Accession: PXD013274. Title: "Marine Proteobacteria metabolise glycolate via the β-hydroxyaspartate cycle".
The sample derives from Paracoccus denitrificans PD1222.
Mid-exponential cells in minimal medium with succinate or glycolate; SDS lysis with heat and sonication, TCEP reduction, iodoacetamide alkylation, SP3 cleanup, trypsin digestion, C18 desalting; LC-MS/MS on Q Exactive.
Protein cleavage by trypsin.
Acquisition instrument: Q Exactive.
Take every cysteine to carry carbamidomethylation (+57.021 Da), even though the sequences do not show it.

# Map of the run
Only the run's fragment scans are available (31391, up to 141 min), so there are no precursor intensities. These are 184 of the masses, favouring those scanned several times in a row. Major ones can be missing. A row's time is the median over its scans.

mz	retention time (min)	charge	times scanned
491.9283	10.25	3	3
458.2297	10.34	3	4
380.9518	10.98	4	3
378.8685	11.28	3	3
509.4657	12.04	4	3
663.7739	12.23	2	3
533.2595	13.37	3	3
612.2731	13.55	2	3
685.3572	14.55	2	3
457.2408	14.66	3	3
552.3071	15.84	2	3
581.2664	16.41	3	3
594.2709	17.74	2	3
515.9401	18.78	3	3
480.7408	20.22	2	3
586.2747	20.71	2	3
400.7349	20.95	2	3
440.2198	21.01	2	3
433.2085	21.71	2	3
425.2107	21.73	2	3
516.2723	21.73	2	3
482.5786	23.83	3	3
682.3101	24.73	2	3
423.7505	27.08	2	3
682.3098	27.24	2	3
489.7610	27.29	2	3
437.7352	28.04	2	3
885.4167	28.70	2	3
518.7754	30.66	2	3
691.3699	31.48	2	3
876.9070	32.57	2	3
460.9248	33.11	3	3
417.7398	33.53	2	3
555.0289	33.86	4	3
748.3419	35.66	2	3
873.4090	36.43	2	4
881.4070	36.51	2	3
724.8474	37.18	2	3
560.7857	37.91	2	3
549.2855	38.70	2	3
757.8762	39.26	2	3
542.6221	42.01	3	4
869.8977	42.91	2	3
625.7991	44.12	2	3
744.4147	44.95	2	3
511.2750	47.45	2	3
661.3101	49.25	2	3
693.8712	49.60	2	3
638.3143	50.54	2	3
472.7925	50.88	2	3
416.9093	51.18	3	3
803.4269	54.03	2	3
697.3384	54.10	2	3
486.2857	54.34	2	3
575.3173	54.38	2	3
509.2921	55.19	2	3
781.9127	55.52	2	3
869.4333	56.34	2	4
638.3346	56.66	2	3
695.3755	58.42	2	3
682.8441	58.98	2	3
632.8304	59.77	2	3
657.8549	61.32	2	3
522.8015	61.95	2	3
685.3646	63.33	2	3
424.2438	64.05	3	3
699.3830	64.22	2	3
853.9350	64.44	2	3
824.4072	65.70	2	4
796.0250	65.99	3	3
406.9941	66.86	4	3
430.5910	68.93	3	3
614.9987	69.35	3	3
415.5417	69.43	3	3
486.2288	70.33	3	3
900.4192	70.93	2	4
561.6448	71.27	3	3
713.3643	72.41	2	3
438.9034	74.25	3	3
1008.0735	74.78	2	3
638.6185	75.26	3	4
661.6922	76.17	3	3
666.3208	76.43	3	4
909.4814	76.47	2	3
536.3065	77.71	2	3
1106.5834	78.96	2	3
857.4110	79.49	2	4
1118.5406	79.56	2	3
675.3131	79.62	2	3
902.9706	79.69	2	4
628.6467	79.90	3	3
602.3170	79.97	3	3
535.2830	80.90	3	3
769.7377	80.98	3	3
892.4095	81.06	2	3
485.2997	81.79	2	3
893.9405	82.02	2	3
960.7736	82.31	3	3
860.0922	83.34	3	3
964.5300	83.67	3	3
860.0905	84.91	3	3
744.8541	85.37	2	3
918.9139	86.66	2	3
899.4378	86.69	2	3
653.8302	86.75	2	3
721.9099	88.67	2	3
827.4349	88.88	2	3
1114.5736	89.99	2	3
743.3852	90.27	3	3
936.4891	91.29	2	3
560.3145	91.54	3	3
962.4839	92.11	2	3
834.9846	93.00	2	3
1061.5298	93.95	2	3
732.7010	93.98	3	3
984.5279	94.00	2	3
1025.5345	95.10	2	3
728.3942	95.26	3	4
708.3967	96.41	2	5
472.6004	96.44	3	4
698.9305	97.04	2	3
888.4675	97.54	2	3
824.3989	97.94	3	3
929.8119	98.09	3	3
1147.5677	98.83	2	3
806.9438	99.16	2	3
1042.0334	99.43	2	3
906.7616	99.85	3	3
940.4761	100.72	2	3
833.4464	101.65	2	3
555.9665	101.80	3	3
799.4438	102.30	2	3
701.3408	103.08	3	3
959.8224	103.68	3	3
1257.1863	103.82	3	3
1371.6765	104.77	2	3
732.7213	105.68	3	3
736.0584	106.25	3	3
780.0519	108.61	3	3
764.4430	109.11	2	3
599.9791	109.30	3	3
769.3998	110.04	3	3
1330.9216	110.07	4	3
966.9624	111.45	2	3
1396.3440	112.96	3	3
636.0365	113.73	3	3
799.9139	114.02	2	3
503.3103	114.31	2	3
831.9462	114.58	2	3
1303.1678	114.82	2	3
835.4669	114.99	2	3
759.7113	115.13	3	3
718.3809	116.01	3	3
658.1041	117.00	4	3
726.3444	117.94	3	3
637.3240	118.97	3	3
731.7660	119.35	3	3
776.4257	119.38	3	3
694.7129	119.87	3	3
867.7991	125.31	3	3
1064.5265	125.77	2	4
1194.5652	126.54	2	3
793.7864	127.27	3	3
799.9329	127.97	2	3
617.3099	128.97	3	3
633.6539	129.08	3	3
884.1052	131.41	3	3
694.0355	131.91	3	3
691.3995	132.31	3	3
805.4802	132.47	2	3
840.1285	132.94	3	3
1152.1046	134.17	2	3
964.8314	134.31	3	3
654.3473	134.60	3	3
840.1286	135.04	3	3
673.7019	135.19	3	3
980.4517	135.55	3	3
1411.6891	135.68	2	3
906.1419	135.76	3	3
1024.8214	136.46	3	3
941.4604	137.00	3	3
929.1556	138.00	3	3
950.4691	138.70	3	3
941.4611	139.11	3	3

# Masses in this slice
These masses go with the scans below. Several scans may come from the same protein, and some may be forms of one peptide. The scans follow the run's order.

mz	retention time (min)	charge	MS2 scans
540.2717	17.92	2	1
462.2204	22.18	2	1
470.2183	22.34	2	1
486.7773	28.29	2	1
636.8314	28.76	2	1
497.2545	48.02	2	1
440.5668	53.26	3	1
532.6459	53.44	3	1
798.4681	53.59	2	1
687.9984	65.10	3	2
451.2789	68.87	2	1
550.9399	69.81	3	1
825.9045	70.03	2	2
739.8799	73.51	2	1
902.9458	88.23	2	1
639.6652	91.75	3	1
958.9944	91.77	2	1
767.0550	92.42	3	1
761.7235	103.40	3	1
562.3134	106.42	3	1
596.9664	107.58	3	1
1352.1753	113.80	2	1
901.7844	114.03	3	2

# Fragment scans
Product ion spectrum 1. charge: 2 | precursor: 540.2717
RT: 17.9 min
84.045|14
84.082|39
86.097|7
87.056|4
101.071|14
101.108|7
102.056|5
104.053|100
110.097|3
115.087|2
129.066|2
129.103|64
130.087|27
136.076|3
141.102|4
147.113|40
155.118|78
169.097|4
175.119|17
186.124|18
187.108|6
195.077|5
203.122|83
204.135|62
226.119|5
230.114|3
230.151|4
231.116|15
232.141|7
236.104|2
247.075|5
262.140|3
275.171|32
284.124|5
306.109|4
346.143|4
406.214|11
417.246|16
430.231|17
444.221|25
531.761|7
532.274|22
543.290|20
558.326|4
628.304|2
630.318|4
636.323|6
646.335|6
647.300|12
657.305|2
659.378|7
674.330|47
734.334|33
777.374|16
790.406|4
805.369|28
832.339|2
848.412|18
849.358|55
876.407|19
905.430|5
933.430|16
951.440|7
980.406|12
Identified fragments: 147.113 -> y1 +K, 204.135 -> y2 +G, 275.171 -> y3 +A, 406.214 -> y4 +M, 636.323 -> y6 +VM, 444.221 -> b4, 543.290 -> b5 +V, 674.330 -> b6 +M, 805.369 -> b7 +M, 876.407 -> b8 +A, 933.430 -> b9 +G, 129.103 -> y1-H2O, 130.087 -> y1-NH3, 186.124 -> y2-H2O, 187.108 -> y2-NH3, 905.430 -> y9-H2O, 657.305 -> b6-NH3, 646.335 -> a6, 777.374 -> a7, 848.412 -> a8, 531.761 -> precursor-NH3++, 101.071 -> internal-AG-CO, 129.066 -> internal-AG, 203.122 -> internal-VM-CO, 231.116 -> internal-VM, 346.143 -> internal-DVM, 84.082 -> imm K-NH3, 101.108 -> imm K, 104.053 -> imm M
Leading candidate: RATDVMMAGK (prob. 0.99)
From: Adenosylhomocysteinase (ahcY, A1B5H5)

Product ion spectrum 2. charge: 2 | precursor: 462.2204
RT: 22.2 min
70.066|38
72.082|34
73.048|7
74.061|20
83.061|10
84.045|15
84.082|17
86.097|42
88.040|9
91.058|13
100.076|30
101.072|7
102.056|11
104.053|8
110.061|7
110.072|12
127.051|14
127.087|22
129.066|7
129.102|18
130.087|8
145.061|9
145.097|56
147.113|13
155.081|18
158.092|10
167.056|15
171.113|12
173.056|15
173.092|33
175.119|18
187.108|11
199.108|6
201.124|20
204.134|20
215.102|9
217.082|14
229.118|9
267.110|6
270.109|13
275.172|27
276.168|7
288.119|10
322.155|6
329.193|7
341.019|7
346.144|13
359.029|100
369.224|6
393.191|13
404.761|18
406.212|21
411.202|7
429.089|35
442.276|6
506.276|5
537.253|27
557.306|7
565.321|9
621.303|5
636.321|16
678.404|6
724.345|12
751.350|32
Compared with scan 1, the neutral mass is about 156.10 Da lighter. Shared peaks include that scan's y1, y2, y3, y4 and y6. Moved by the same mass: that scan's b4 to 288.119 (b3 here).
Identified fragments: 147.113 -> y1 +K, 204.134 -> y2 +G, 275.172 -> y3 +A, 406.212 -> y4 +M, 537.253 -> y5 +M, 636.321 -> y6 +V, 751.350 -> y7 +D, 173.092 -> b2 +AT, 288.119 -> b3 +D, 129.102 -> y1-H2O, 130.087 -> y1-NH3, 187.108 -> y2-NH3, 155.081 -> b2-H2O, 270.109 -> b3-H2O, 145.097 -> a2, 346.144 -> internal-DVM, 72.082 -> imm V, 74.061 -> imm T, 84.082 -> imm K-NH3, 88.040 -> imm D, 104.053 -> imm M
Leading candidate: ATDVMMAGK (prob. 0.99)
From: Adenosylhomocysteinase (ahcY, A1B5H5)

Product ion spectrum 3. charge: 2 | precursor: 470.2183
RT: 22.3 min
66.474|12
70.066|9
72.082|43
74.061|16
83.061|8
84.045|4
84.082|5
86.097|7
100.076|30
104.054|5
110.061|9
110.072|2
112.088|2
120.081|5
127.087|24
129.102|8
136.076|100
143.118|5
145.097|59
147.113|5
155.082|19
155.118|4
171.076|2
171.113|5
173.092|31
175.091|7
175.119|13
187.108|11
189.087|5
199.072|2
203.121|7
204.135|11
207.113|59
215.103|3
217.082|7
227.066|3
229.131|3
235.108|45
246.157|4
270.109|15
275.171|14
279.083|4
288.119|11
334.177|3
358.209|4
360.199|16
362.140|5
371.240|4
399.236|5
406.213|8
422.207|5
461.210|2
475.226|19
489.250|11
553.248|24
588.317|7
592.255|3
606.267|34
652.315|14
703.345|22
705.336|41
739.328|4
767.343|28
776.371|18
Relative to scan 2, this peptide measures about 16.00 Da heavier. Recurring here: scan 2's b2, b3, y1, y2 and y3. Moved by the same mass: that scan's y4 to 422.207, y5 to 553.248, y6 to 652.315, y7 to 767.343.
Identified fragments: 147.113 -> y1 +K, 204.135 -> y2 +G, 275.171 -> y3 +A, 422.207 -> y4 +M(ox), 553.248 -> y5 +M, 652.315 -> y6 +V, 767.343 -> y7 +D, 173.092 -> b2 +AT, 288.119 -> b3 +D, 129.102 -> y1-H2O, 187.108 -> y2-NH3, 358.209 -> y4-CH4SO, 489.250 -> y5-CH4SO, 588.317 -> y6-CH4SO, 703.345 -> y7-CH4SO, 155.082 -> b2-H2O, 270.109 -> b3-H2O, 145.097 -> a2, 461.210 -> precursor-H2O++, 72.082 -> imm V, 74.061 -> imm T, 84.082 -> imm K-NH3, 104.054 -> imm M
Leading candidate: ATDVMM(ox)AGK (prob. 0.50); ATDVM(ox)MAGK (prob. 0.50)
These differ only in where the modification sits.
From: Adenosylhomocysteinase (ahcY, A1B5H5)
Likely interfering peptide: YAVMDNAR [z=2] - 175.119 -> y1, 235.108 -> b2, 246.157 -> y2, 334.177 -> b3, 360.199 -> y3, 475.226 -> y4, 606.267 -> y5, 705.336 -> y6, 776.371 -> y7

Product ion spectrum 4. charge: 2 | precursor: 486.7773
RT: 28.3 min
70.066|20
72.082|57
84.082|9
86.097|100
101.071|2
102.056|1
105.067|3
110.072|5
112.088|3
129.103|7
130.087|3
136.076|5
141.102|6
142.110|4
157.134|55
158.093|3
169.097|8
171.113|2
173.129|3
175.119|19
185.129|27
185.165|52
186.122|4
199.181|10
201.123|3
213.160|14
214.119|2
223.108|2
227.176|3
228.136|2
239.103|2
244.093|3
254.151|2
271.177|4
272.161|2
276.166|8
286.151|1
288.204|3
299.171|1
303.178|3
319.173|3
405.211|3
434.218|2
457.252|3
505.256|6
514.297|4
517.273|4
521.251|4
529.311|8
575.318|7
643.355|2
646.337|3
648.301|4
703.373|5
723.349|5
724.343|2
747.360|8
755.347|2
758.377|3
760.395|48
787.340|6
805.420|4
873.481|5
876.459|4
Identified fragments: 175.119 -> y1 +R, 276.166 -> y2 +T, 405.211 -> y3 +E, 575.318 -> y5 +GI, 703.373 -> y7 +GA, 760.395 -> y8 +G, 873.481 -> y9 +L, 213.160 -> b2 +VL, 158.093 -> y1-NH3, 185.165 -> a2, 171.113 -> internal-LG, 228.136 -> internal-LGG, 299.171 -> internal-LGGA, 72.082 -> imm V, 86.097 -> imm L/I, 102.056 -> imm E, 112.088 -> imm R-NH3
Leading candidate: VLGGAGIETR (prob. 0.99)
From: Efflux transporter, RND family, MFP subunit (Pden_2938, A1B678)
Likely interfering peptide: GGVDNPLGSR [z=2] - 214.119 -> b3, 319.173 -> y3, 529.311 -> y5, 643.355 -> y6, 758.377 -> y7

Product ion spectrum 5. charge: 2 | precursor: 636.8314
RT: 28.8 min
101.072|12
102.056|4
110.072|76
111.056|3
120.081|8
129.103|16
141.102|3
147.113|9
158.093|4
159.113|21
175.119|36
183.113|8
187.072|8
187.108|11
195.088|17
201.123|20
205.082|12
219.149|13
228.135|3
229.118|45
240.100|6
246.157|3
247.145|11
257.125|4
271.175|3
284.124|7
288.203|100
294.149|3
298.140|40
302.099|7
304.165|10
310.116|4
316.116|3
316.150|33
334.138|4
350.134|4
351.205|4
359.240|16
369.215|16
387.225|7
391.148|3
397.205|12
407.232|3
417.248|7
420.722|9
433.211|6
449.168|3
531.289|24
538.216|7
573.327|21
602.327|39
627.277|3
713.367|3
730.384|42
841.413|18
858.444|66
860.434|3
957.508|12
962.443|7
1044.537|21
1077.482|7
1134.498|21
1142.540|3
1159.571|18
Identified fragments: 175.119 -> y1 +R, 288.203 -> y2 +L, 417.248 -> y3 +E, 531.289 -> y4 +N, 602.327 -> y5 +A, 730.384 -> y6 +Q, 858.444 -> y7 +Q, 957.508 -> y8 +V, 1044.537 -> y9 +S, 1159.571 -> y10 +D, 229.118 -> b2 +ID, 316.150 -> b3 +S, 158.093 -> y1-NH3, 271.175 -> y2-NH3, 841.413 -> y7-NH3, 420.722 -> y7-H2O++, 1142.540 -> y10-NH3, 298.140 -> b3-H2O, 397.205 -> b4-H2O, 201.123 -> a2, 159.113 -> internal-SV-CO, 187.108 -> internal-SV, 228.135 -> internal-VQ, 257.125 -> internal-QQ, 101.072 -> imm Q, 102.056 -> imm E
Leading candidate: IDSVQQANELR (prob. 0.99)
From: Efflux transporter, RND family, MFP subunit (Pden_2938, A1B678)

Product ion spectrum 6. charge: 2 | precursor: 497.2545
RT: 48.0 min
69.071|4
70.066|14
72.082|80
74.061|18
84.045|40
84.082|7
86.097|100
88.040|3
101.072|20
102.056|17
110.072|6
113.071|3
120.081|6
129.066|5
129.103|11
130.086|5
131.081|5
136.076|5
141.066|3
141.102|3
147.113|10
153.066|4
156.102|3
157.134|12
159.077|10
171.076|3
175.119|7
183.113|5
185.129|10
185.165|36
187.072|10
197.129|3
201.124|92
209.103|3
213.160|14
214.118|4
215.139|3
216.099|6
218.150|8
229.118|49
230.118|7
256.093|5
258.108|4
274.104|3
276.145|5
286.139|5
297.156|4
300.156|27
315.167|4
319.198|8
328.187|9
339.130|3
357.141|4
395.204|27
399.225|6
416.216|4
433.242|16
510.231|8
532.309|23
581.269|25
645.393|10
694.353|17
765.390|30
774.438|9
Identified fragments: 175.119 -> y1 +R, 395.204 -> y3 +YG, 510.231 -> y4 +D, 581.269 -> y5 +A, 694.353 -> y6 +L, 765.390 -> y7 +A, 229.118 -> b2 +DI, 300.156 -> b3 +A, 88.040 -> a1, 201.124 -> a2, 157.134 -> internal-IA-CO, 159.077 -> internal-AD-CO, 185.129 -> internal-IA, 187.072 -> internal-AD, 86.097 -> imm L/I, 136.076 -> imm Y
Leading candidate: DIALADYGR (prob. 0.99)
From: Adenosylhomocysteinase (ahcY, A1B5H5)
Likely interfering peptide: VLDASTQEIVNTAK [z=3] - 147.113 -> y1, 213.160 -> b2, 218.150 -> y2, 319.198 -> y3, 328.187 -> b3, 399.225 -> b4, 433.242 -> y4, 532.309 -> y5, 645.393 -> y6, 774.438 -> y7

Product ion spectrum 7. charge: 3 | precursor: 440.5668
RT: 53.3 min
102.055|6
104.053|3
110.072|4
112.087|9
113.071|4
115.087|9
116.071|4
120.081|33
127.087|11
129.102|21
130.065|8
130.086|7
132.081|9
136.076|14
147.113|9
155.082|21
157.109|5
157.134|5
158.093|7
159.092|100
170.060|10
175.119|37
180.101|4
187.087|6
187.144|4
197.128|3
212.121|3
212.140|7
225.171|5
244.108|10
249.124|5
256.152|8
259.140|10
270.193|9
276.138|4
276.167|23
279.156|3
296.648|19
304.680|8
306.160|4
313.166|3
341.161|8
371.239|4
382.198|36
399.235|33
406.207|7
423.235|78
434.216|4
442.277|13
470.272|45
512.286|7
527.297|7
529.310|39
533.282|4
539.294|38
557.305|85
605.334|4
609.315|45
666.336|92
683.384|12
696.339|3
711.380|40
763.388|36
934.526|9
Identified fragments: 175.119 -> y1 +R, 276.167 -> y2 +T, 423.235 -> y3 +F, 212.121 -> y3++, 609.315 -> y4 +W, 666.336 -> y5 +G, 763.388 -> y6 +P, 382.198 -> y6++, 270.193 -> b2 +RL, 399.235 -> b3 +E, 470.272 -> b4 +A, 557.305 -> b5 +S, 279.156 -> b5++, 711.380 -> b7 +PG, 157.109 -> y1-H2O, 158.093 -> y1-NH3, 259.140 -> y2-NH3, 406.207 -> y3-NH3, 296.648 -> y4-NH3++, 127.087 -> b2-NH3++, 539.294 -> b5-H2O, 371.239 -> a3, 442.277 -> a4, 529.310 -> a5, 683.384 -> a7, 155.082 -> internal-PG, 244.108 -> internal-GW, 249.124 -> internal-FT, 341.161 -> internal-PGW, 102.055 -> imm E, 112.087 -> imm R-NH3, 120.081 -> imm F, 159.092 -> imm W
Leading candidate: RLEASPGWFTR (prob. 0.99)
From: Adenosylhomocysteinase (ahcY, A1B5H5)

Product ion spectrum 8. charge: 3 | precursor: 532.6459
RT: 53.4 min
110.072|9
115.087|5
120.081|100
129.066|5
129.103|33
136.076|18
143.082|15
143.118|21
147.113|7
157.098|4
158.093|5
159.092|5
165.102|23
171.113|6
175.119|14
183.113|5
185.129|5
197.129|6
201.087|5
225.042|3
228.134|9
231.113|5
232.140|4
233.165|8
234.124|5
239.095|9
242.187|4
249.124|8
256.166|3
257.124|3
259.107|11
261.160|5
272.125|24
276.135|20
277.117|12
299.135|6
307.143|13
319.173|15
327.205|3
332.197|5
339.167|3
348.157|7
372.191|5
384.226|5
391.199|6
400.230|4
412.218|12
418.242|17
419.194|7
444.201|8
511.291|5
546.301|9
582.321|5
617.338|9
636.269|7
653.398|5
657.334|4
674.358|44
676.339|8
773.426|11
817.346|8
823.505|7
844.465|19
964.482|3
Identified fragments: 175.119 -> y1 +R, 232.140 -> y2 +G, 319.173 -> y3 +S, 418.242 -> y4 +V, 546.301 -> y5 +Q, 617.338 -> y6 +A, 674.358 -> y7 +G, 773.426 -> y8 +V, 844.465 -> y9 +A, 242.187 -> b2 +LK, 653.398 -> b6, 327.205 -> b6++, 823.505 -> b8 +VA, 158.093 -> y1-NH3, 400.230 -> y4-H2O, 657.334 -> y7-NH3, 228.134 -> internal-AVG, 257.124 -> internal-GAQ, 299.135 -> internal-PSN, 372.191 -> internal-QVSG, 412.218 -> internal-PSNL, 511.291 -> internal-PSNLV
Leading candidate: LKPSNLVAVGAQVSGR (prob. 0.99)
From: Efflux transporter, RND family, MFP subunit (Pden_2938, A1B678)

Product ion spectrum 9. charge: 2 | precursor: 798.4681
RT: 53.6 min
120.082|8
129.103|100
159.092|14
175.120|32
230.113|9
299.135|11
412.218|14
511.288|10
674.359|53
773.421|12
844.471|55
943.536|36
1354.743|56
Same neutral mass as scan 8, at another charge and at about the same time. Shared peaks include scan 8's y1, y7, y8 and y9.
Identified fragments: 175.120 -> y1 +R, 674.359 -> y7, 773.421 -> y8 +V, 844.471 -> y9 +A, 943.536 -> y10 +V, 1354.743 -> y14, 299.135 -> internal-PSN, 412.218 -> internal-PSNL, 511.288 -> internal-PSNLV
Leading candidate: LKPSNLVAVGAQVSGR (prob. 0.90)
From: Efflux transporter, RND family, MFP subunit (Pden_2938, A1B678)

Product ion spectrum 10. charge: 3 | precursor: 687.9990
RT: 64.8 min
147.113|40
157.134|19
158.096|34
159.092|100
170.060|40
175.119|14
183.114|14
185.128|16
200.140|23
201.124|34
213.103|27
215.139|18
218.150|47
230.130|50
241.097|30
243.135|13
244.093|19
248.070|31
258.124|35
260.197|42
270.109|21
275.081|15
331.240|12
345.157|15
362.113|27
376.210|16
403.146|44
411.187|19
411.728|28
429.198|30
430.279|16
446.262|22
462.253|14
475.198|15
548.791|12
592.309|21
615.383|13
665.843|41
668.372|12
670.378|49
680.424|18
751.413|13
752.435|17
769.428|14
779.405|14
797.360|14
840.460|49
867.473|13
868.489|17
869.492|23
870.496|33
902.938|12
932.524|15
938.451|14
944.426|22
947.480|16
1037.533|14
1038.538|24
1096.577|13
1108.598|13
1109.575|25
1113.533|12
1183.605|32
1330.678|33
Identified fragments: 147.113 -> y1 +K, 218.150 -> y2 +A, 615.383 -> y7, 752.435 -> y8 +H, 867.473 -> y9 +D, 1096.577 -> y11 +TQ, 548.791 -> y11++, 1183.605 -> y12 +S, 592.309 -> y12++, 1330.678 -> y13 +F, 665.843 -> y13++, 779.405 -> y15++ +NI, 902.938 -> y17++ +SC, 938.451 -> y18++ +A, 258.124 -> b2 +WA, 345.157 -> b3 +S, 200.140 -> y2-H2O, 201.124 -> y2-NH3, 230.130 -> a2, 362.113 -> internal-SCN, 475.198 -> internal-SCNI, 159.092 -> imm W
Leading candidate: WASCNIFSTQDHAAAAIAK (prob. 0.99)
From: Adenosylhomocysteinase (ahcY, A1B5H5)

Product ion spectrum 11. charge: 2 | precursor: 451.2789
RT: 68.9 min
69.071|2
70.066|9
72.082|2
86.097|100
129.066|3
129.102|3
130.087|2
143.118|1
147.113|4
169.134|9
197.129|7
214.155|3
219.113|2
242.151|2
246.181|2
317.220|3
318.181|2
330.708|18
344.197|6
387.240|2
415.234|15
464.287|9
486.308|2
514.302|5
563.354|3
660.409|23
Identified fragments: 147.113 -> y1 +K, 246.181 -> y2 +V, 317.220 -> y3 +A, 464.287 -> y4 +F, 563.354 -> y5 +V, 660.409 -> y6 +P, 330.708 -> y6++, 129.066 -> b2 +AG, 242.151 -> b3 +I, 129.102 -> y1-H2O, 130.087 -> y1-NH3, 214.155 -> a3, 169.134 -> internal-PV-CO, 197.129 -> internal-PV, 219.113 -> internal-FA, 318.181 -> internal-VFA, 344.197 -> internal-PVF, 415.234 -> internal-PVFA, 514.302 -> internal-PVFAV, 70.066 -> imm P, 72.082 -> imm V, 86.097 -> imm L/I
Leading candidate: AGIPVFAVK (prob. 0.99)
From: Adenosylhomocysteinase (ahcY, A1B5H5)

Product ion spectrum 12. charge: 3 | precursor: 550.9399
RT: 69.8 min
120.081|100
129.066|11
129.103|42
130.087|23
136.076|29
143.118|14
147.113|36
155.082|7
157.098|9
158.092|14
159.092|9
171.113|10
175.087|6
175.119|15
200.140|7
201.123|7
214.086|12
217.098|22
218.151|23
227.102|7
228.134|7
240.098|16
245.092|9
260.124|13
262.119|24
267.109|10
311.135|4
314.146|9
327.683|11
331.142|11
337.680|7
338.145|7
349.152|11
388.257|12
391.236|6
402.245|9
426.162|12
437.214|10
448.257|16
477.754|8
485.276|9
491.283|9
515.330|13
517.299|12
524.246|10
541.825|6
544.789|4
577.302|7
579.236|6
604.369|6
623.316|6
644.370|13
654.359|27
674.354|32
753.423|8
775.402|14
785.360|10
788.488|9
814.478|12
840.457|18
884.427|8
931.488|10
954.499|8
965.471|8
Identified fragments: 147.113 -> y1 +K, 391.236 -> y3 +PF, 448.257 -> y4 +G, 577.302 -> y5 +E, 674.354 -> y6 +P, 337.680 -> y6++, 775.402 -> y7 +T, 931.488 -> y9 +GV, 129.103 -> y1-H2O, 130.087 -> y1-NH3, 240.098 -> b2-H2O, 311.135 -> b3-H2O, 426.162 -> b4-H2O, 120.081 -> imm F, 136.076 -> imm Y
Leading candidate: EQADYIGVTPEGPFK (prob. 0.99)
From: Adenosylhomocysteinase (ahcY, A1B5H5)

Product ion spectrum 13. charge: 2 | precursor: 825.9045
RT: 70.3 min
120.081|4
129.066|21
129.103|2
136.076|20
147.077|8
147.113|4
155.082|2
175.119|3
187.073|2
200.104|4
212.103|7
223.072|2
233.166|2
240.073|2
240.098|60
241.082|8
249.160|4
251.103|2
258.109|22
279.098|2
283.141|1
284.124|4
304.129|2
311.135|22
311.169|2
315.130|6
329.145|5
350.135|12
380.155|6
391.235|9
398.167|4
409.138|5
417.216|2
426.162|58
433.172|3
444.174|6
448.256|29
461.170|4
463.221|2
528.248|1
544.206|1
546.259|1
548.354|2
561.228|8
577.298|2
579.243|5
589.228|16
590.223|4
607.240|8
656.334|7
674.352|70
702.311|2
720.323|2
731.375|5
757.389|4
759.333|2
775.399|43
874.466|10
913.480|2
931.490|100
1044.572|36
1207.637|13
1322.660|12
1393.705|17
Same neutral mass as scan 12, at another charge and at about the same time. Shared peaks include scan 12's y1, y3, y4, y5, y6, y7 and y9.
Identified fragments: 147.113 -> y1 +K, 391.235 -> y3 +PF, 448.256 -> y4 +G, 577.298 -> y5 +E, 674.352 -> y6 +P, 775.399 -> y7 +T, 874.466 -> y8 +V, 931.490 -> y9 +G, 1044.572 -> y10 +I, 1207.637 -> y11 +Y, 1322.660 -> y12 +D, 1393.705 -> y13 +A, 258.109 -> b2 +EQ, 329.145 -> b3 +A, 444.174 -> b4 +D, 607.240 -> b5 +Y, 720.323 -> b6 +I, 129.103 -> y1-H2O, 656.334 -> y6-H2O, 757.389 -> y7-H2O, 913.480 -> y9-H2O, 240.098 -> b2-H2O, 241.082 -> b2-NH3, 311.135 -> b3-H2O, 426.162 -> b4-H2O, 589.228 -> b5-H2O, 702.311 -> b6-H2O, 759.333 -> b7-H2O, 579.243 -> a5, 155.082 -> internal-GP, 187.073 -> internal-AD, 200.104 -> internal-QA, 251.103 -> internal-DY-CO, 279.098 -> internal-DY, 284.124 -> internal-PEG, 315.130 -> internal-QAD, 350.135 -> internal-ADY, 463.221 -> internal-ADYI, 528.248 -> internal-PEGPF, 120.081 -> imm F, 136.076 -> imm Y
Leading candidate: EQADYIGVTPEGPFK (prob. 0.99)
From: Adenosylhomocysteinase (ahcY, A1B5H5)

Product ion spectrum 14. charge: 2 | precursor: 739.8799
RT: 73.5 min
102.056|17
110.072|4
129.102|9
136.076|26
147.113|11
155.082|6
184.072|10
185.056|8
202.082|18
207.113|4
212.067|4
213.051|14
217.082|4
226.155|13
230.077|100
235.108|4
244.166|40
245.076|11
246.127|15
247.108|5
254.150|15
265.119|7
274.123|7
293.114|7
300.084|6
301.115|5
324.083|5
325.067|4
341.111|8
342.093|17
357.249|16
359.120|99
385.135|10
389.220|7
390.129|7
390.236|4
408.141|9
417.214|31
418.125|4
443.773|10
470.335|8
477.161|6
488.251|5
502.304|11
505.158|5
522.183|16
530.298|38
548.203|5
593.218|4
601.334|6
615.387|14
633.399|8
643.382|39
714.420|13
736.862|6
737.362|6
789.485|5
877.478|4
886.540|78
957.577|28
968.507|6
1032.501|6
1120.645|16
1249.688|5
Identified fragments: 147.113 -> y1 +K, 244.166 -> y2 +P, 357.249 -> y3 +L, 470.335 -> y4 +I, 633.399 -> y5 +Y, 789.485 -> y7 +GV, 886.540 -> y8 +P, 443.773 -> y8++, 957.577 -> y9 +A, 1120.645 -> y10 +Y, 1249.688 -> y11 +E, 230.077 -> b2 +ND, 359.120 -> b3 +E, 522.183 -> b4 +Y, 593.218 -> b5 +A, 129.102 -> y1-H2O, 226.155 -> y2-H2O, 212.067 -> b2-H2O, 213.051 -> b2-NH3, 341.111 -> b3-H2O, 342.093 -> b3-NH3, 505.158 -> b4-NH3, 202.082 -> a2, 155.082 -> internal-PG, 207.113 -> internal-YA-CO, 217.082 -> internal-DE-CO, 235.108 -> internal-YA, 245.076 -> internal-DE, 254.150 -> internal-PGV, 265.119 -> internal-EY-CO, 293.114 -> internal-EY, 390.129 -> internal-DEY-H2O, 390.236 -> internal-YIL, 408.141 -> internal-DEY, 417.214 -> internal-PGVY, 530.298 -> internal-PGVYI, 643.382 -> internal-PGVYIL, 102.056 -> imm E, 136.076 -> imm Y
Leading candidate: NDEYAPGVYILPK (prob. 0.99)
From: Adenosylhomocysteinase (ahcY, A1B5H5)

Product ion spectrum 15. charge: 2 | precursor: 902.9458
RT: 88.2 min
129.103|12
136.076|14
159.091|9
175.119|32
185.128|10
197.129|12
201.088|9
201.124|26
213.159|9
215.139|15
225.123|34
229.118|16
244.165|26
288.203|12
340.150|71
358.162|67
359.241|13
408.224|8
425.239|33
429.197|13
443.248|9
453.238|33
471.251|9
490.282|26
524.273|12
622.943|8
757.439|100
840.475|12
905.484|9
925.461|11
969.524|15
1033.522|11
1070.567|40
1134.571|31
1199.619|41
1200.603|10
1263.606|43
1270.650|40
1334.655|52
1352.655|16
Identified fragments: 175.119 -> y1 +R, 288.203 -> y2 +L, 359.241 -> y3 +A, 490.282 -> y4 +M, 757.439 -> y7 +PGL, 1033.522 -> y9 +EM(ox), 1134.571 -> y10 +T, 1263.606 -> y11 +E, 1334.655 -> y12 +A, 358.162 -> b3 +ELD, 471.251 -> b4 +I, 840.475 -> y8-CH4SO, 969.524 -> y9-CH4SO, 1070.567 -> y10-CH4SO, 1199.619 -> y11-CH4SO, 1270.650 -> y12-CH4SO, 225.123 -> b2-H2O, 340.150 -> b3-H2O, 453.238 -> b4-H2O, 524.273 -> b5-H2O, 215.139 -> a2, 443.248 -> a4, 185.128 -> internal-IA, 201.088 -> internal-AE, 201.124 -> internal-LD-CO, 229.118 -> internal-LD, 429.197 -> internal-DIAE
Leading candidate: ELDIAETEM(ox)PGLMALR (prob. 0.99)
From: Adenosylhomocysteinase (ahcY, A1B5H5)

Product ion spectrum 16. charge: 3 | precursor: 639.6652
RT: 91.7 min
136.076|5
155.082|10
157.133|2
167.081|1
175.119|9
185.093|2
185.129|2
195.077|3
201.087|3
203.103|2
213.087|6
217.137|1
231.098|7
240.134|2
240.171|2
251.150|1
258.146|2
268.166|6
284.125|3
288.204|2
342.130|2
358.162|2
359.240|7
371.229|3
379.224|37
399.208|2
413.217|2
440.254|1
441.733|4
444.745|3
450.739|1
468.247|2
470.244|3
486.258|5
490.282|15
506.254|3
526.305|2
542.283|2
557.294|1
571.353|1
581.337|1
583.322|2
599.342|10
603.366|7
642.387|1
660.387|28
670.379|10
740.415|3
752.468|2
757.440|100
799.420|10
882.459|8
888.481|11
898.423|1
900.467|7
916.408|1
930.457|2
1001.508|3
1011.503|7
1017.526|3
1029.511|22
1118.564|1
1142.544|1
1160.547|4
Against scan 15, this peptide measures about 112.10 Da heavier. The peaks in common include scan 15's y1, y2, y3, y4 and y7.
Identified fragments: 175.119 -> y1 +R, 288.204 -> y2 +L, 359.240 -> y3 +A, 490.282 -> y4 +M, 603.366 -> y5 +L, 660.387 -> y6 +G, 757.440 -> y7 +P, 379.224 -> y7++, 888.481 -> y8 +M, 444.745 -> y8++, 1017.526 -> y9 +E, 1118.564 -> y10 +T, 258.146 -> b2 +KE, 371.229 -> b3 +L, 486.258 -> b4 +D, 599.342 -> b5 +I, 670.379 -> b6 +A, 799.420 -> b7 +E, 900.467 -> b8 +T, 450.739 -> b8++, 1029.511 -> b9 +E, 1160.547 -> b10 +M, 740.415 -> y7-NH3, 240.134 -> b2-H2O, 468.247 -> b4-H2O, 882.459 -> b8-H2O, 441.733 -> b8-H2O++, 1011.503 -> b9-H2O, 506.254 -> b9-H2O++, 1142.544 -> b10-H2O, 642.387 -> a6, 155.082 -> internal-PG, 157.133 -> internal-IA-CO, 185.129 -> internal-IA, 201.087 -> internal-AE, 203.103 -> internal-ET-CO, 213.087 -> internal-ET-H2O, 231.098 -> internal-ET, 268.166 -> internal-PGL, 358.162 -> internal-ELD, 399.208 -> internal-MPGL, 470.244 -> internal-PGLMA
Leading candidate: KELDIAETEMPGLMALR (prob. 0.99)
From: Adenosylhomocysteinase (ahcY, A1B5H5)

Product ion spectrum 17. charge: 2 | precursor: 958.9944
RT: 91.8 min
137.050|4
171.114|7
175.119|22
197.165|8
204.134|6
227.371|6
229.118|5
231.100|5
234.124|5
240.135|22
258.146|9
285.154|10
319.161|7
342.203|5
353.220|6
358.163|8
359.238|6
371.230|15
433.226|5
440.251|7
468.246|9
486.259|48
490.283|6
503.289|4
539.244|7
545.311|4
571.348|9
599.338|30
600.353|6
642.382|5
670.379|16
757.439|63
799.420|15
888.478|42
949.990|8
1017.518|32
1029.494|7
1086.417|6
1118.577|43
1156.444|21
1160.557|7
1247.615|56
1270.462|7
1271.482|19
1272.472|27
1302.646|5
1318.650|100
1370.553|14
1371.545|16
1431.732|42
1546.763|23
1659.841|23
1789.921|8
The same neutral mass as scan 16, at another charge and at about the same time. The peaks in common include that scan's b10, y1, y3, y4, y7, y8, y9 and y10.
Identified fragments: 175.119 -> y1 +R, 359.238 -> y3 +AL, 490.283 -> y4 +M, 757.439 -> y7 +PGL, 888.478 -> y8 +M, 1017.518 -> y9 +E, 1118.577 -> y10 +T, 1247.615 -> y11 +E, 1318.650 -> y12 +A, 1431.732 -> y13 +I, 1546.763 -> y14 +D, 1659.841 -> y15 +L, 258.146 -> b2 +KE, 371.230 -> b3 +L, 486.259 -> b4 +D, 599.338 -> b5 +I, 670.379 -> b6 +A, 799.420 -> b7 +E, 1029.494 -> b9 +TE, 1160.557 -> b10 +M, 240.135 -> b2-H2O, 353.220 -> b3-H2O, 468.246 -> b4-H2O, 571.348 -> a5, 642.382 -> a6, 949.990 -> precursor-H2O++, 171.114 -> internal-GL, 229.118 -> internal-LD, 231.100 -> internal-ET, 342.203 -> internal-LDI, 358.163 -> internal-ELD
Leading candidate: KELDIAETEMPGLMALR (prob. 0.98)
From: Adenosylhomocysteinase (ahcY, A1B5H5)

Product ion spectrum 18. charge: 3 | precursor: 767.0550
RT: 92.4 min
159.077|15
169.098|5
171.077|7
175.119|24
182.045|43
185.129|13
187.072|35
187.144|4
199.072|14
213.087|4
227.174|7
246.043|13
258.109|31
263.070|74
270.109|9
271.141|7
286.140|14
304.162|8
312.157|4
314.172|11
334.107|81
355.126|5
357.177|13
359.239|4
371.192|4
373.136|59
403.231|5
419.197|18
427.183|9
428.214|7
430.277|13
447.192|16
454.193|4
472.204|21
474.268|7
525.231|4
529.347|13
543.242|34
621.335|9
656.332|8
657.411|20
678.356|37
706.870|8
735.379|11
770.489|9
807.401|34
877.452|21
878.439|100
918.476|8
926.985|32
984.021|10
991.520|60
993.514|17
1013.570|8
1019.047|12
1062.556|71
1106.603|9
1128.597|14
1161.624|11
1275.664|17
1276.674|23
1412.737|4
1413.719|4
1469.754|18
Identified fragments: 175.119 -> y1 +R, 359.239 -> y3 +AL, 430.277 -> y4 +A, 529.347 -> y5 +V, 657.411 -> y6 +Q, 770.489 -> y7 +I, 1013.570 -> y9 +NE, 1128.597 -> y10 +D, 1275.664 -> y11 +F, 1412.737 -> y12 +H, 706.870 -> y12++, 1469.754 -> y13 +G, 735.379 -> y13++, 877.452 -> y16++ +GNI, 926.985 -> y17++ +V, 1019.047 -> y19++ +AI, 263.070 -> b2 +DM(ox), 334.107 -> b3 +A, 447.192 -> b4 +I, 918.476 -> y17-NH3++, 199.072 -> b2-CH4SO, 270.109 -> b3-CH4SO, 419.197 -> a4, 271.141 -> internal-VGN, 357.177 -> internal-NEI, 371.192 -> internal-EIQ, 472.204 -> internal-DNEI, 1276.674 -> y11 13C
Leading candidate: DM(ox)AIVGNIGHFDNEIQVAALR (prob. 0.99)
From: Adenosylhomocysteinase (ahcY, A1B5H5)

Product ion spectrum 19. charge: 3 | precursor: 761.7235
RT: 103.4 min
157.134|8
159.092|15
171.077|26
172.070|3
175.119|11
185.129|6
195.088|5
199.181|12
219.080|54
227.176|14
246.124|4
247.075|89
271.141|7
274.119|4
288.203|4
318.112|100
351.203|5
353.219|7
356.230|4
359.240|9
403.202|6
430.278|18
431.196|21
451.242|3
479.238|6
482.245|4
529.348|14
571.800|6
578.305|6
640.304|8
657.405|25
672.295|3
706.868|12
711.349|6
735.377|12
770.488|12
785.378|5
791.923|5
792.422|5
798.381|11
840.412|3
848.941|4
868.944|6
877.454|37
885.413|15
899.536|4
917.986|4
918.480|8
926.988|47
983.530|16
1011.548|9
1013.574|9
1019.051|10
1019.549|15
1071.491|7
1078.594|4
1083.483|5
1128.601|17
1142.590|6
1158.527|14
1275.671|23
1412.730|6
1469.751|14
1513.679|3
Against scan 18, the neutral mass is about 15.99 Da lighter. Shared peaks include scan 18's y11, y12, y12++, y13, y13++, y16++, y17++ and y19++. Moved by the same mass: that scan's b2 to 247.075, b3 to 318.112, b4 to 431.196.
Identified fragments: 175.119 -> y1 +R, 288.203 -> y2 +L, 359.240 -> y3 +A, 430.278 -> y4 +A, 529.348 -> y5 +V, 657.405 -> y6 +Q, 770.488 -> y7 +I, 899.536 -> y8 +E, 1013.574 -> y9 +N, 1128.601 -> y10 +D, 1275.671 -> y11 +F, 1412.730 -> y12 +H, 706.868 -> y12++, 1469.751 -> y13 +G, 735.377 -> y13++, 791.923 -> y14++ +I, 848.941 -> y15++ +N, 877.454 -> y16++ +G, 926.988 -> y17++ +V, 983.530 -> y18++ +I, 1019.051 -> y19++ +A, 247.075 -> b2 +DM, 318.112 -> b3 +A, 431.196 -> b4 +I, 1513.679 -> b14, 868.944 -> y16-NH3++, 917.986 -> y17-H2O++, 918.480 -> y17-NH3++, 219.080 -> a2, 403.202 -> a4, 157.134 -> internal-AI-CO, 172.070 -> internal-GN, 185.129 -> internal-AI, 195.088 -> internal-GH, 271.141 -> internal-VGN, 792.422 -> y14++ 13C, 1019.549 -> y19++ 13C
Leading candidate: DMAIVGNIGHFDNEIQVAALR (prob. 0.99)
From: Adenosylhomocysteinase (ahcY, A1B5H5)
Likely interfering peptide: ILISDVQGNAISWSSAGTMGFK [z=3] - 227.176 -> b2, 351.203 -> y3, 482.245 -> y4, 711.349 -> y7, 798.381 -> y8, 885.413 -> y9, 1011.548 -> b10, 1071.491 -> y10, 1158.527 -> y11

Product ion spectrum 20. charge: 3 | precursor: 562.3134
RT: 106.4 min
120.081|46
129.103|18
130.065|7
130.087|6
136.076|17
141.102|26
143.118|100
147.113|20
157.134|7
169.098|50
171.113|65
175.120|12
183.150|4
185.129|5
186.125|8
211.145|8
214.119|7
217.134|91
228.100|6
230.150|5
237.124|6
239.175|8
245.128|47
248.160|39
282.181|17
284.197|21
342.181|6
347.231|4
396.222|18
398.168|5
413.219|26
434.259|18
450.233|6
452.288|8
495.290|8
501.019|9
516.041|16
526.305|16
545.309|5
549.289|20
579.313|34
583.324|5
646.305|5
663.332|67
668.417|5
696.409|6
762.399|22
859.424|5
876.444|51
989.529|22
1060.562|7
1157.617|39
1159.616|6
Identified fragments: 147.113 -> y1 +K, 248.160 -> y2 +T, 347.231 -> y3 +V, 434.259 -> y4 +S, 549.289 -> y5 +D, 663.332 -> y6 +N, 762.399 -> y7 +V, 876.444 -> y8 +N, 989.529 -> y9 +I, 1060.562 -> y10 +A, 1157.617 -> y11 +P, 579.313 -> y11++, 171.113 -> b2 +GL, 284.197 -> b3 +L, 696.409 -> b7, 129.103 -> y1-H2O, 130.087 -> y1-NH3, 230.150 -> y2-H2O, 646.305 -> y6-NH3, 859.424 -> y8-NH3, 143.118 -> a2, 668.417 -> a7, 141.102 -> internal-PA-CO, 157.134 -> internal-AI-CO, 169.098 -> internal-PA, 183.150 -> internal-LP-CO, 185.129 -> internal-AI, 186.125 -> internal-NV-CO, 211.145 -> internal-LP, 214.119 -> internal-NV, 217.134 -> internal-PF-CO, 245.128 -> internal-PF, 282.181 -> internal-PAI, 342.181 -> internal-PFP, 396.222 -> internal-PAIN, 413.219 -> internal-PFPA, 495.290 -> internal-PAINV, 526.305 -> internal-PFPAI, 120.081 -> imm F
Leading candidate: GLLPFPAINVNDSVTK (prob. 0.99)
From: Adenosylhomocysteinase (ahcY, A1B5H5)

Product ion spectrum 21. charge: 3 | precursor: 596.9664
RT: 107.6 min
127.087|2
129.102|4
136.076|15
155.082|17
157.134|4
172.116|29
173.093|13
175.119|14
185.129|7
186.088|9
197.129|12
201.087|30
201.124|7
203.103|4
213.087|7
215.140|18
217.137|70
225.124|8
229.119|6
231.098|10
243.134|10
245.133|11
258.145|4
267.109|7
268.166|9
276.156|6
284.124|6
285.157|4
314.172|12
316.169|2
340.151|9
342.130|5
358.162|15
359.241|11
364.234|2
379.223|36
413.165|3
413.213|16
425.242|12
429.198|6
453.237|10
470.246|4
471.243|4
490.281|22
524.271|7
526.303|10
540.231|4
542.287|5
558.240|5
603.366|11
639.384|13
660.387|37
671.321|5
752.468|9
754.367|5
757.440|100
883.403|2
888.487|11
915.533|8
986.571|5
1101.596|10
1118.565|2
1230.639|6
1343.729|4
Relative to scan 15, this peptide measures about 16.00 Da lighter. Shared peaks include scan 15's b3, b4, y1, y3, y4 and y7. Shifted by that mass: scan 15's y10 to 1118.565.
Identified fragments: 175.119 -> y1 +R, 359.241 -> y3 +AL, 490.281 -> y4 +M, 603.366 -> y5 +L, 660.387 -> y6 +G, 757.440 -> y7 +P, 379.223 -> y7++, 888.487 -> y8 +M, 1118.565 -> y10 +TE, 243.134 -> b2 +EL, 358.162 -> b3 +D, 471.243 -> b4 +I, 542.287 -> b5 +A, 671.321 -> b6 +E, 225.124 -> b2-H2O, 340.151 -> b3-H2O, 453.237 -> b4-H2O, 524.271 -> b5-H2O, 754.367 -> b7-H2O, 883.403 -> b8-H2O, 215.140 -> a2, 127.087 -> internal-PG-CO, 155.082 -> internal-PG, 157.134 -> internal-IA-CO, 173.093 -> internal-AE-CO, 185.129 -> internal-IA, 201.087 -> internal-AE, 201.124 -> internal-LD-CO, 203.103 -> internal-ET-CO, 213.087 -> internal-ET-H2O, 229.119 -> internal-LD, 231.098 -> internal-ET, 268.166 -> internal-PGL, 314.172 -> internal-IAE, 429.198 -> internal-DIAE, 470.246 -> internal-PGLMA
Leading candidate: ELDIAETEMPGLMALR (prob. 0.99)
From: Adenosylhomocysteinase (ahcY, A1B5H5)
Likely interfering peptide: MIAELEDAYILLHEK [z=3] - 245.133 -> b2, 276.156 -> y2, 316.169 -> b3, 413.213 -> y3, 639.384 -> y5, 752.468 -> y6, 915.533 -> y7, 986.571 -> y8, 1101.596 -> y9, 1230.639 -> y10, 1343.729 -> y11

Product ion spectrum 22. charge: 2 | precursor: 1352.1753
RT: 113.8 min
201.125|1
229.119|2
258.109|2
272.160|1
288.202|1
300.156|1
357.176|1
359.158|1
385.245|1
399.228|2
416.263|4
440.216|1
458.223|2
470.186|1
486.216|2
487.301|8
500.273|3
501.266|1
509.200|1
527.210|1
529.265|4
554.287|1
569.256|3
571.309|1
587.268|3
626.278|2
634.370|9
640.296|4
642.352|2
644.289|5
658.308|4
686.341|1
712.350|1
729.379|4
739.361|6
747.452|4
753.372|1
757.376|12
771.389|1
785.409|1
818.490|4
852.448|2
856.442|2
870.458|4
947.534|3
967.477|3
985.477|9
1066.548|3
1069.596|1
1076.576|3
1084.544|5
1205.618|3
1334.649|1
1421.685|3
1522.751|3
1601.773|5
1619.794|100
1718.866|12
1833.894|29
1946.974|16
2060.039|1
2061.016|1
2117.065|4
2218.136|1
Identified fragments: 288.202 -> y2 +IR, 416.263 -> y3 +Q, 487.301 -> y4 +A, 634.370 -> y5 +F, 747.452 -> y6 +L, 818.490 -> y7 +A, 947.534 -> y8 +E, 1076.576 -> y9 +E, 1205.618 -> y10 +E, 1334.649 -> y11 +E, 1421.685 -> y12 +S, 1522.751 -> y13 +T, 1619.794 -> y14 +P, 1718.866 -> y15 +V, 1833.894 -> y16 +D, 1946.974 -> y17 +I, 2060.039 -> y18 +L, 2117.065 -> y19 +G, 2218.136 -> y20 +T, 229.119 -> b2 +VE, 300.156 -> b3 +A, 357.176 -> b4 +G, 486.216 -> b5 +E, 587.268 -> b6 +T, 644.289 -> b7 +G, 757.376 -> b8 +L, 870.458 -> b9 +I, 985.477 -> b10 +D, 1084.544 -> b11 +V, 753.372 -> y13-NH3++, 1601.773 -> y14-H2O, 569.256 -> b6-H2O, 626.278 -> b7-H2O, 739.361 -> b8-H2O, 852.448 -> b9-H2O, 967.477 -> b10-H2O, 1066.548 -> b11-H2O, 201.125 -> a2, 272.160 -> a3, 458.223 -> a5, 729.379 -> a8, 258.109 -> internal-EAG, 359.158 -> internal-AGET, 385.245 -> internal-TGLI, 399.228 -> internal-GLID
Leading candidate: VEAGETGLIDVPTSEEEEALFAQIR (prob. 0.99)
From: Adenosylhomocysteinase (ahcY, A1B5H5)

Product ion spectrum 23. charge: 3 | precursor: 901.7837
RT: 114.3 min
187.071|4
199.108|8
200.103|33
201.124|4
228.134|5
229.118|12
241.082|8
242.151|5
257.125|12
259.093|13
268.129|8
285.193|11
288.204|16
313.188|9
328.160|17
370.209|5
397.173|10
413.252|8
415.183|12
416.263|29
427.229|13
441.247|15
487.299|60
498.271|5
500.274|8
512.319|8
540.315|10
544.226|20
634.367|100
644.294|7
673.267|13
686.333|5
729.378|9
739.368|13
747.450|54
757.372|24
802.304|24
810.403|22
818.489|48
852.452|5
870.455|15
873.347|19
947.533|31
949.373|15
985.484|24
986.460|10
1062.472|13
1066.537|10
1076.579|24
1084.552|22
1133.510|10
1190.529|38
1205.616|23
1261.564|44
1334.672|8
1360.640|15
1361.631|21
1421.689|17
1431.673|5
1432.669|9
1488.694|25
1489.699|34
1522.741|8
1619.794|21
The same neutral mass as scan 22, at another charge and at about the same time. Recurring here: that scan's y7, y8, y9, y10, y11, y12, y13 and y14.
Identified fragments: 288.204 -> y2 +IR, 416.263 -> y3 +Q, 487.299 -> y4 +A, 634.367 -> y5 +F, 747.450 -> y6 +L, 818.489 -> y7 +A, 947.533 -> y8 +E, 1076.579 -> y9 +E, 1205.616 -> y10 +E, 1334.672 -> y11 +E, 1421.689 -> y12 +S, 1522.741 -> y13 +T, 1619.794 -> y14 +P, 810.403 -> y14++, 229.118 -> b2 +VE, 644.294 -> b7, 757.372 -> b8 +L, 870.455 -> b9 +I, 985.484 -> b10 +D, 1084.552 -> b11 +V, 739.368 -> b8-H2O, 852.452 -> b9-H2O, 1066.537 -> b11-H2O, 201.124 -> a2, 729.378 -> a8, 187.071 -> internal-GE, 199.108 -> internal-PT, 200.103 -> internal-AQ, 241.082 -> internal-EE-H2O, 242.151 -> internal-QI, 259.093 -> internal-EE, 313.188 -> internal-AQI, 415.183 -> internal-PTSE, 544.226 -> internal-PTSEE, 673.267 -> internal-PTSEEE
Leading candidate: VEAGETGLIDVPTSEEEEALFAQIR (prob. 0.99)
From: Adenosylhomocysteinase (ahcY, A1B5H5)

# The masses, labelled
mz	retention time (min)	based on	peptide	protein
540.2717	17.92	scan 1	RATDVMMAGK	ahcY
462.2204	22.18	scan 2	ATDVMMAGK	ahcY
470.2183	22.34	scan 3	ATDVMM(ox)AGK (site uncertain)	ahcY
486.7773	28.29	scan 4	VLGGAGIETR	Efflux transporter, RND family, MFP subunit (A1B678)
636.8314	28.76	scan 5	IDSVQQANELR	Efflux transporter, RND family, MFP subunit (A1B678)
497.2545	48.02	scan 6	DIALADYGR	ahcY
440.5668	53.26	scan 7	RLEASPGWFTR	ahcY
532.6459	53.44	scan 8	LKPSNLVAVGAQVSGR	Efflux transporter, RND family, MFP subunit (A1B678)
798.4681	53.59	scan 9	LKPSNLVAVGAQVSGR	Efflux transporter, RND family, MFP subunit (A1B678)
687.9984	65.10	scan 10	WASCNIFSTQDHAAAAIAK	ahcY
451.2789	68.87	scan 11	AGIPVFAVK	ahcY
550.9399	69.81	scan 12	EQADYIGVTPEGPFK	ahcY
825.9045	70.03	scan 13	EQADYIGVTPEGPFK	ahcY
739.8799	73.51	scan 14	NDEYAPGVYILPK	ahcY
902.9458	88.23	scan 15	ELDIAETEM(ox)PGLMALR	ahcY
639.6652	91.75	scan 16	KELDIAETEMPGLMALR	ahcY
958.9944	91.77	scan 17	KELDIAETEMPGLMALR	ahcY
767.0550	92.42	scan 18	DM(ox)AIVGNIGHFDNEIQVAALR	ahcY
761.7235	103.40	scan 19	DMAIVGNIGHFDNEIQVAALR	ahcY
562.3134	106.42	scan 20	GLLPFPAINVNDSVTK	ahcY
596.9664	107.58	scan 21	ELDIAETEMPGLMALR	ahcY
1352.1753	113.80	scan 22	VEAGETGLIDVPTSEEEEALFAQIR	ahcY
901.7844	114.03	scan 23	VEAGETGLIDVPTSEEEEALFAQIR	ahcY

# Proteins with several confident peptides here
- Scans 1, 2, 3, 6, 7, 10, 11, 12, 13, 14, 15, 16, 17, 18, 19, 20, 21, 22 and 23: 13 peptides of Adenosylhomocysteinase (ahcY, A1B5H5). These scans cover residues 8-33, 73-100, 142-166, 168-178, 204-219, 238-247, 325-345, 407-419 and 443-457 of its 463 residues.
- Scans 4, 5, 8 and 9: 3 peptides of Efflux transporter, RND family, MFP subunit (Pden_2938, A1B678). These scans cover residues 99-114, 135-145 and 385-394 of its 444 residues.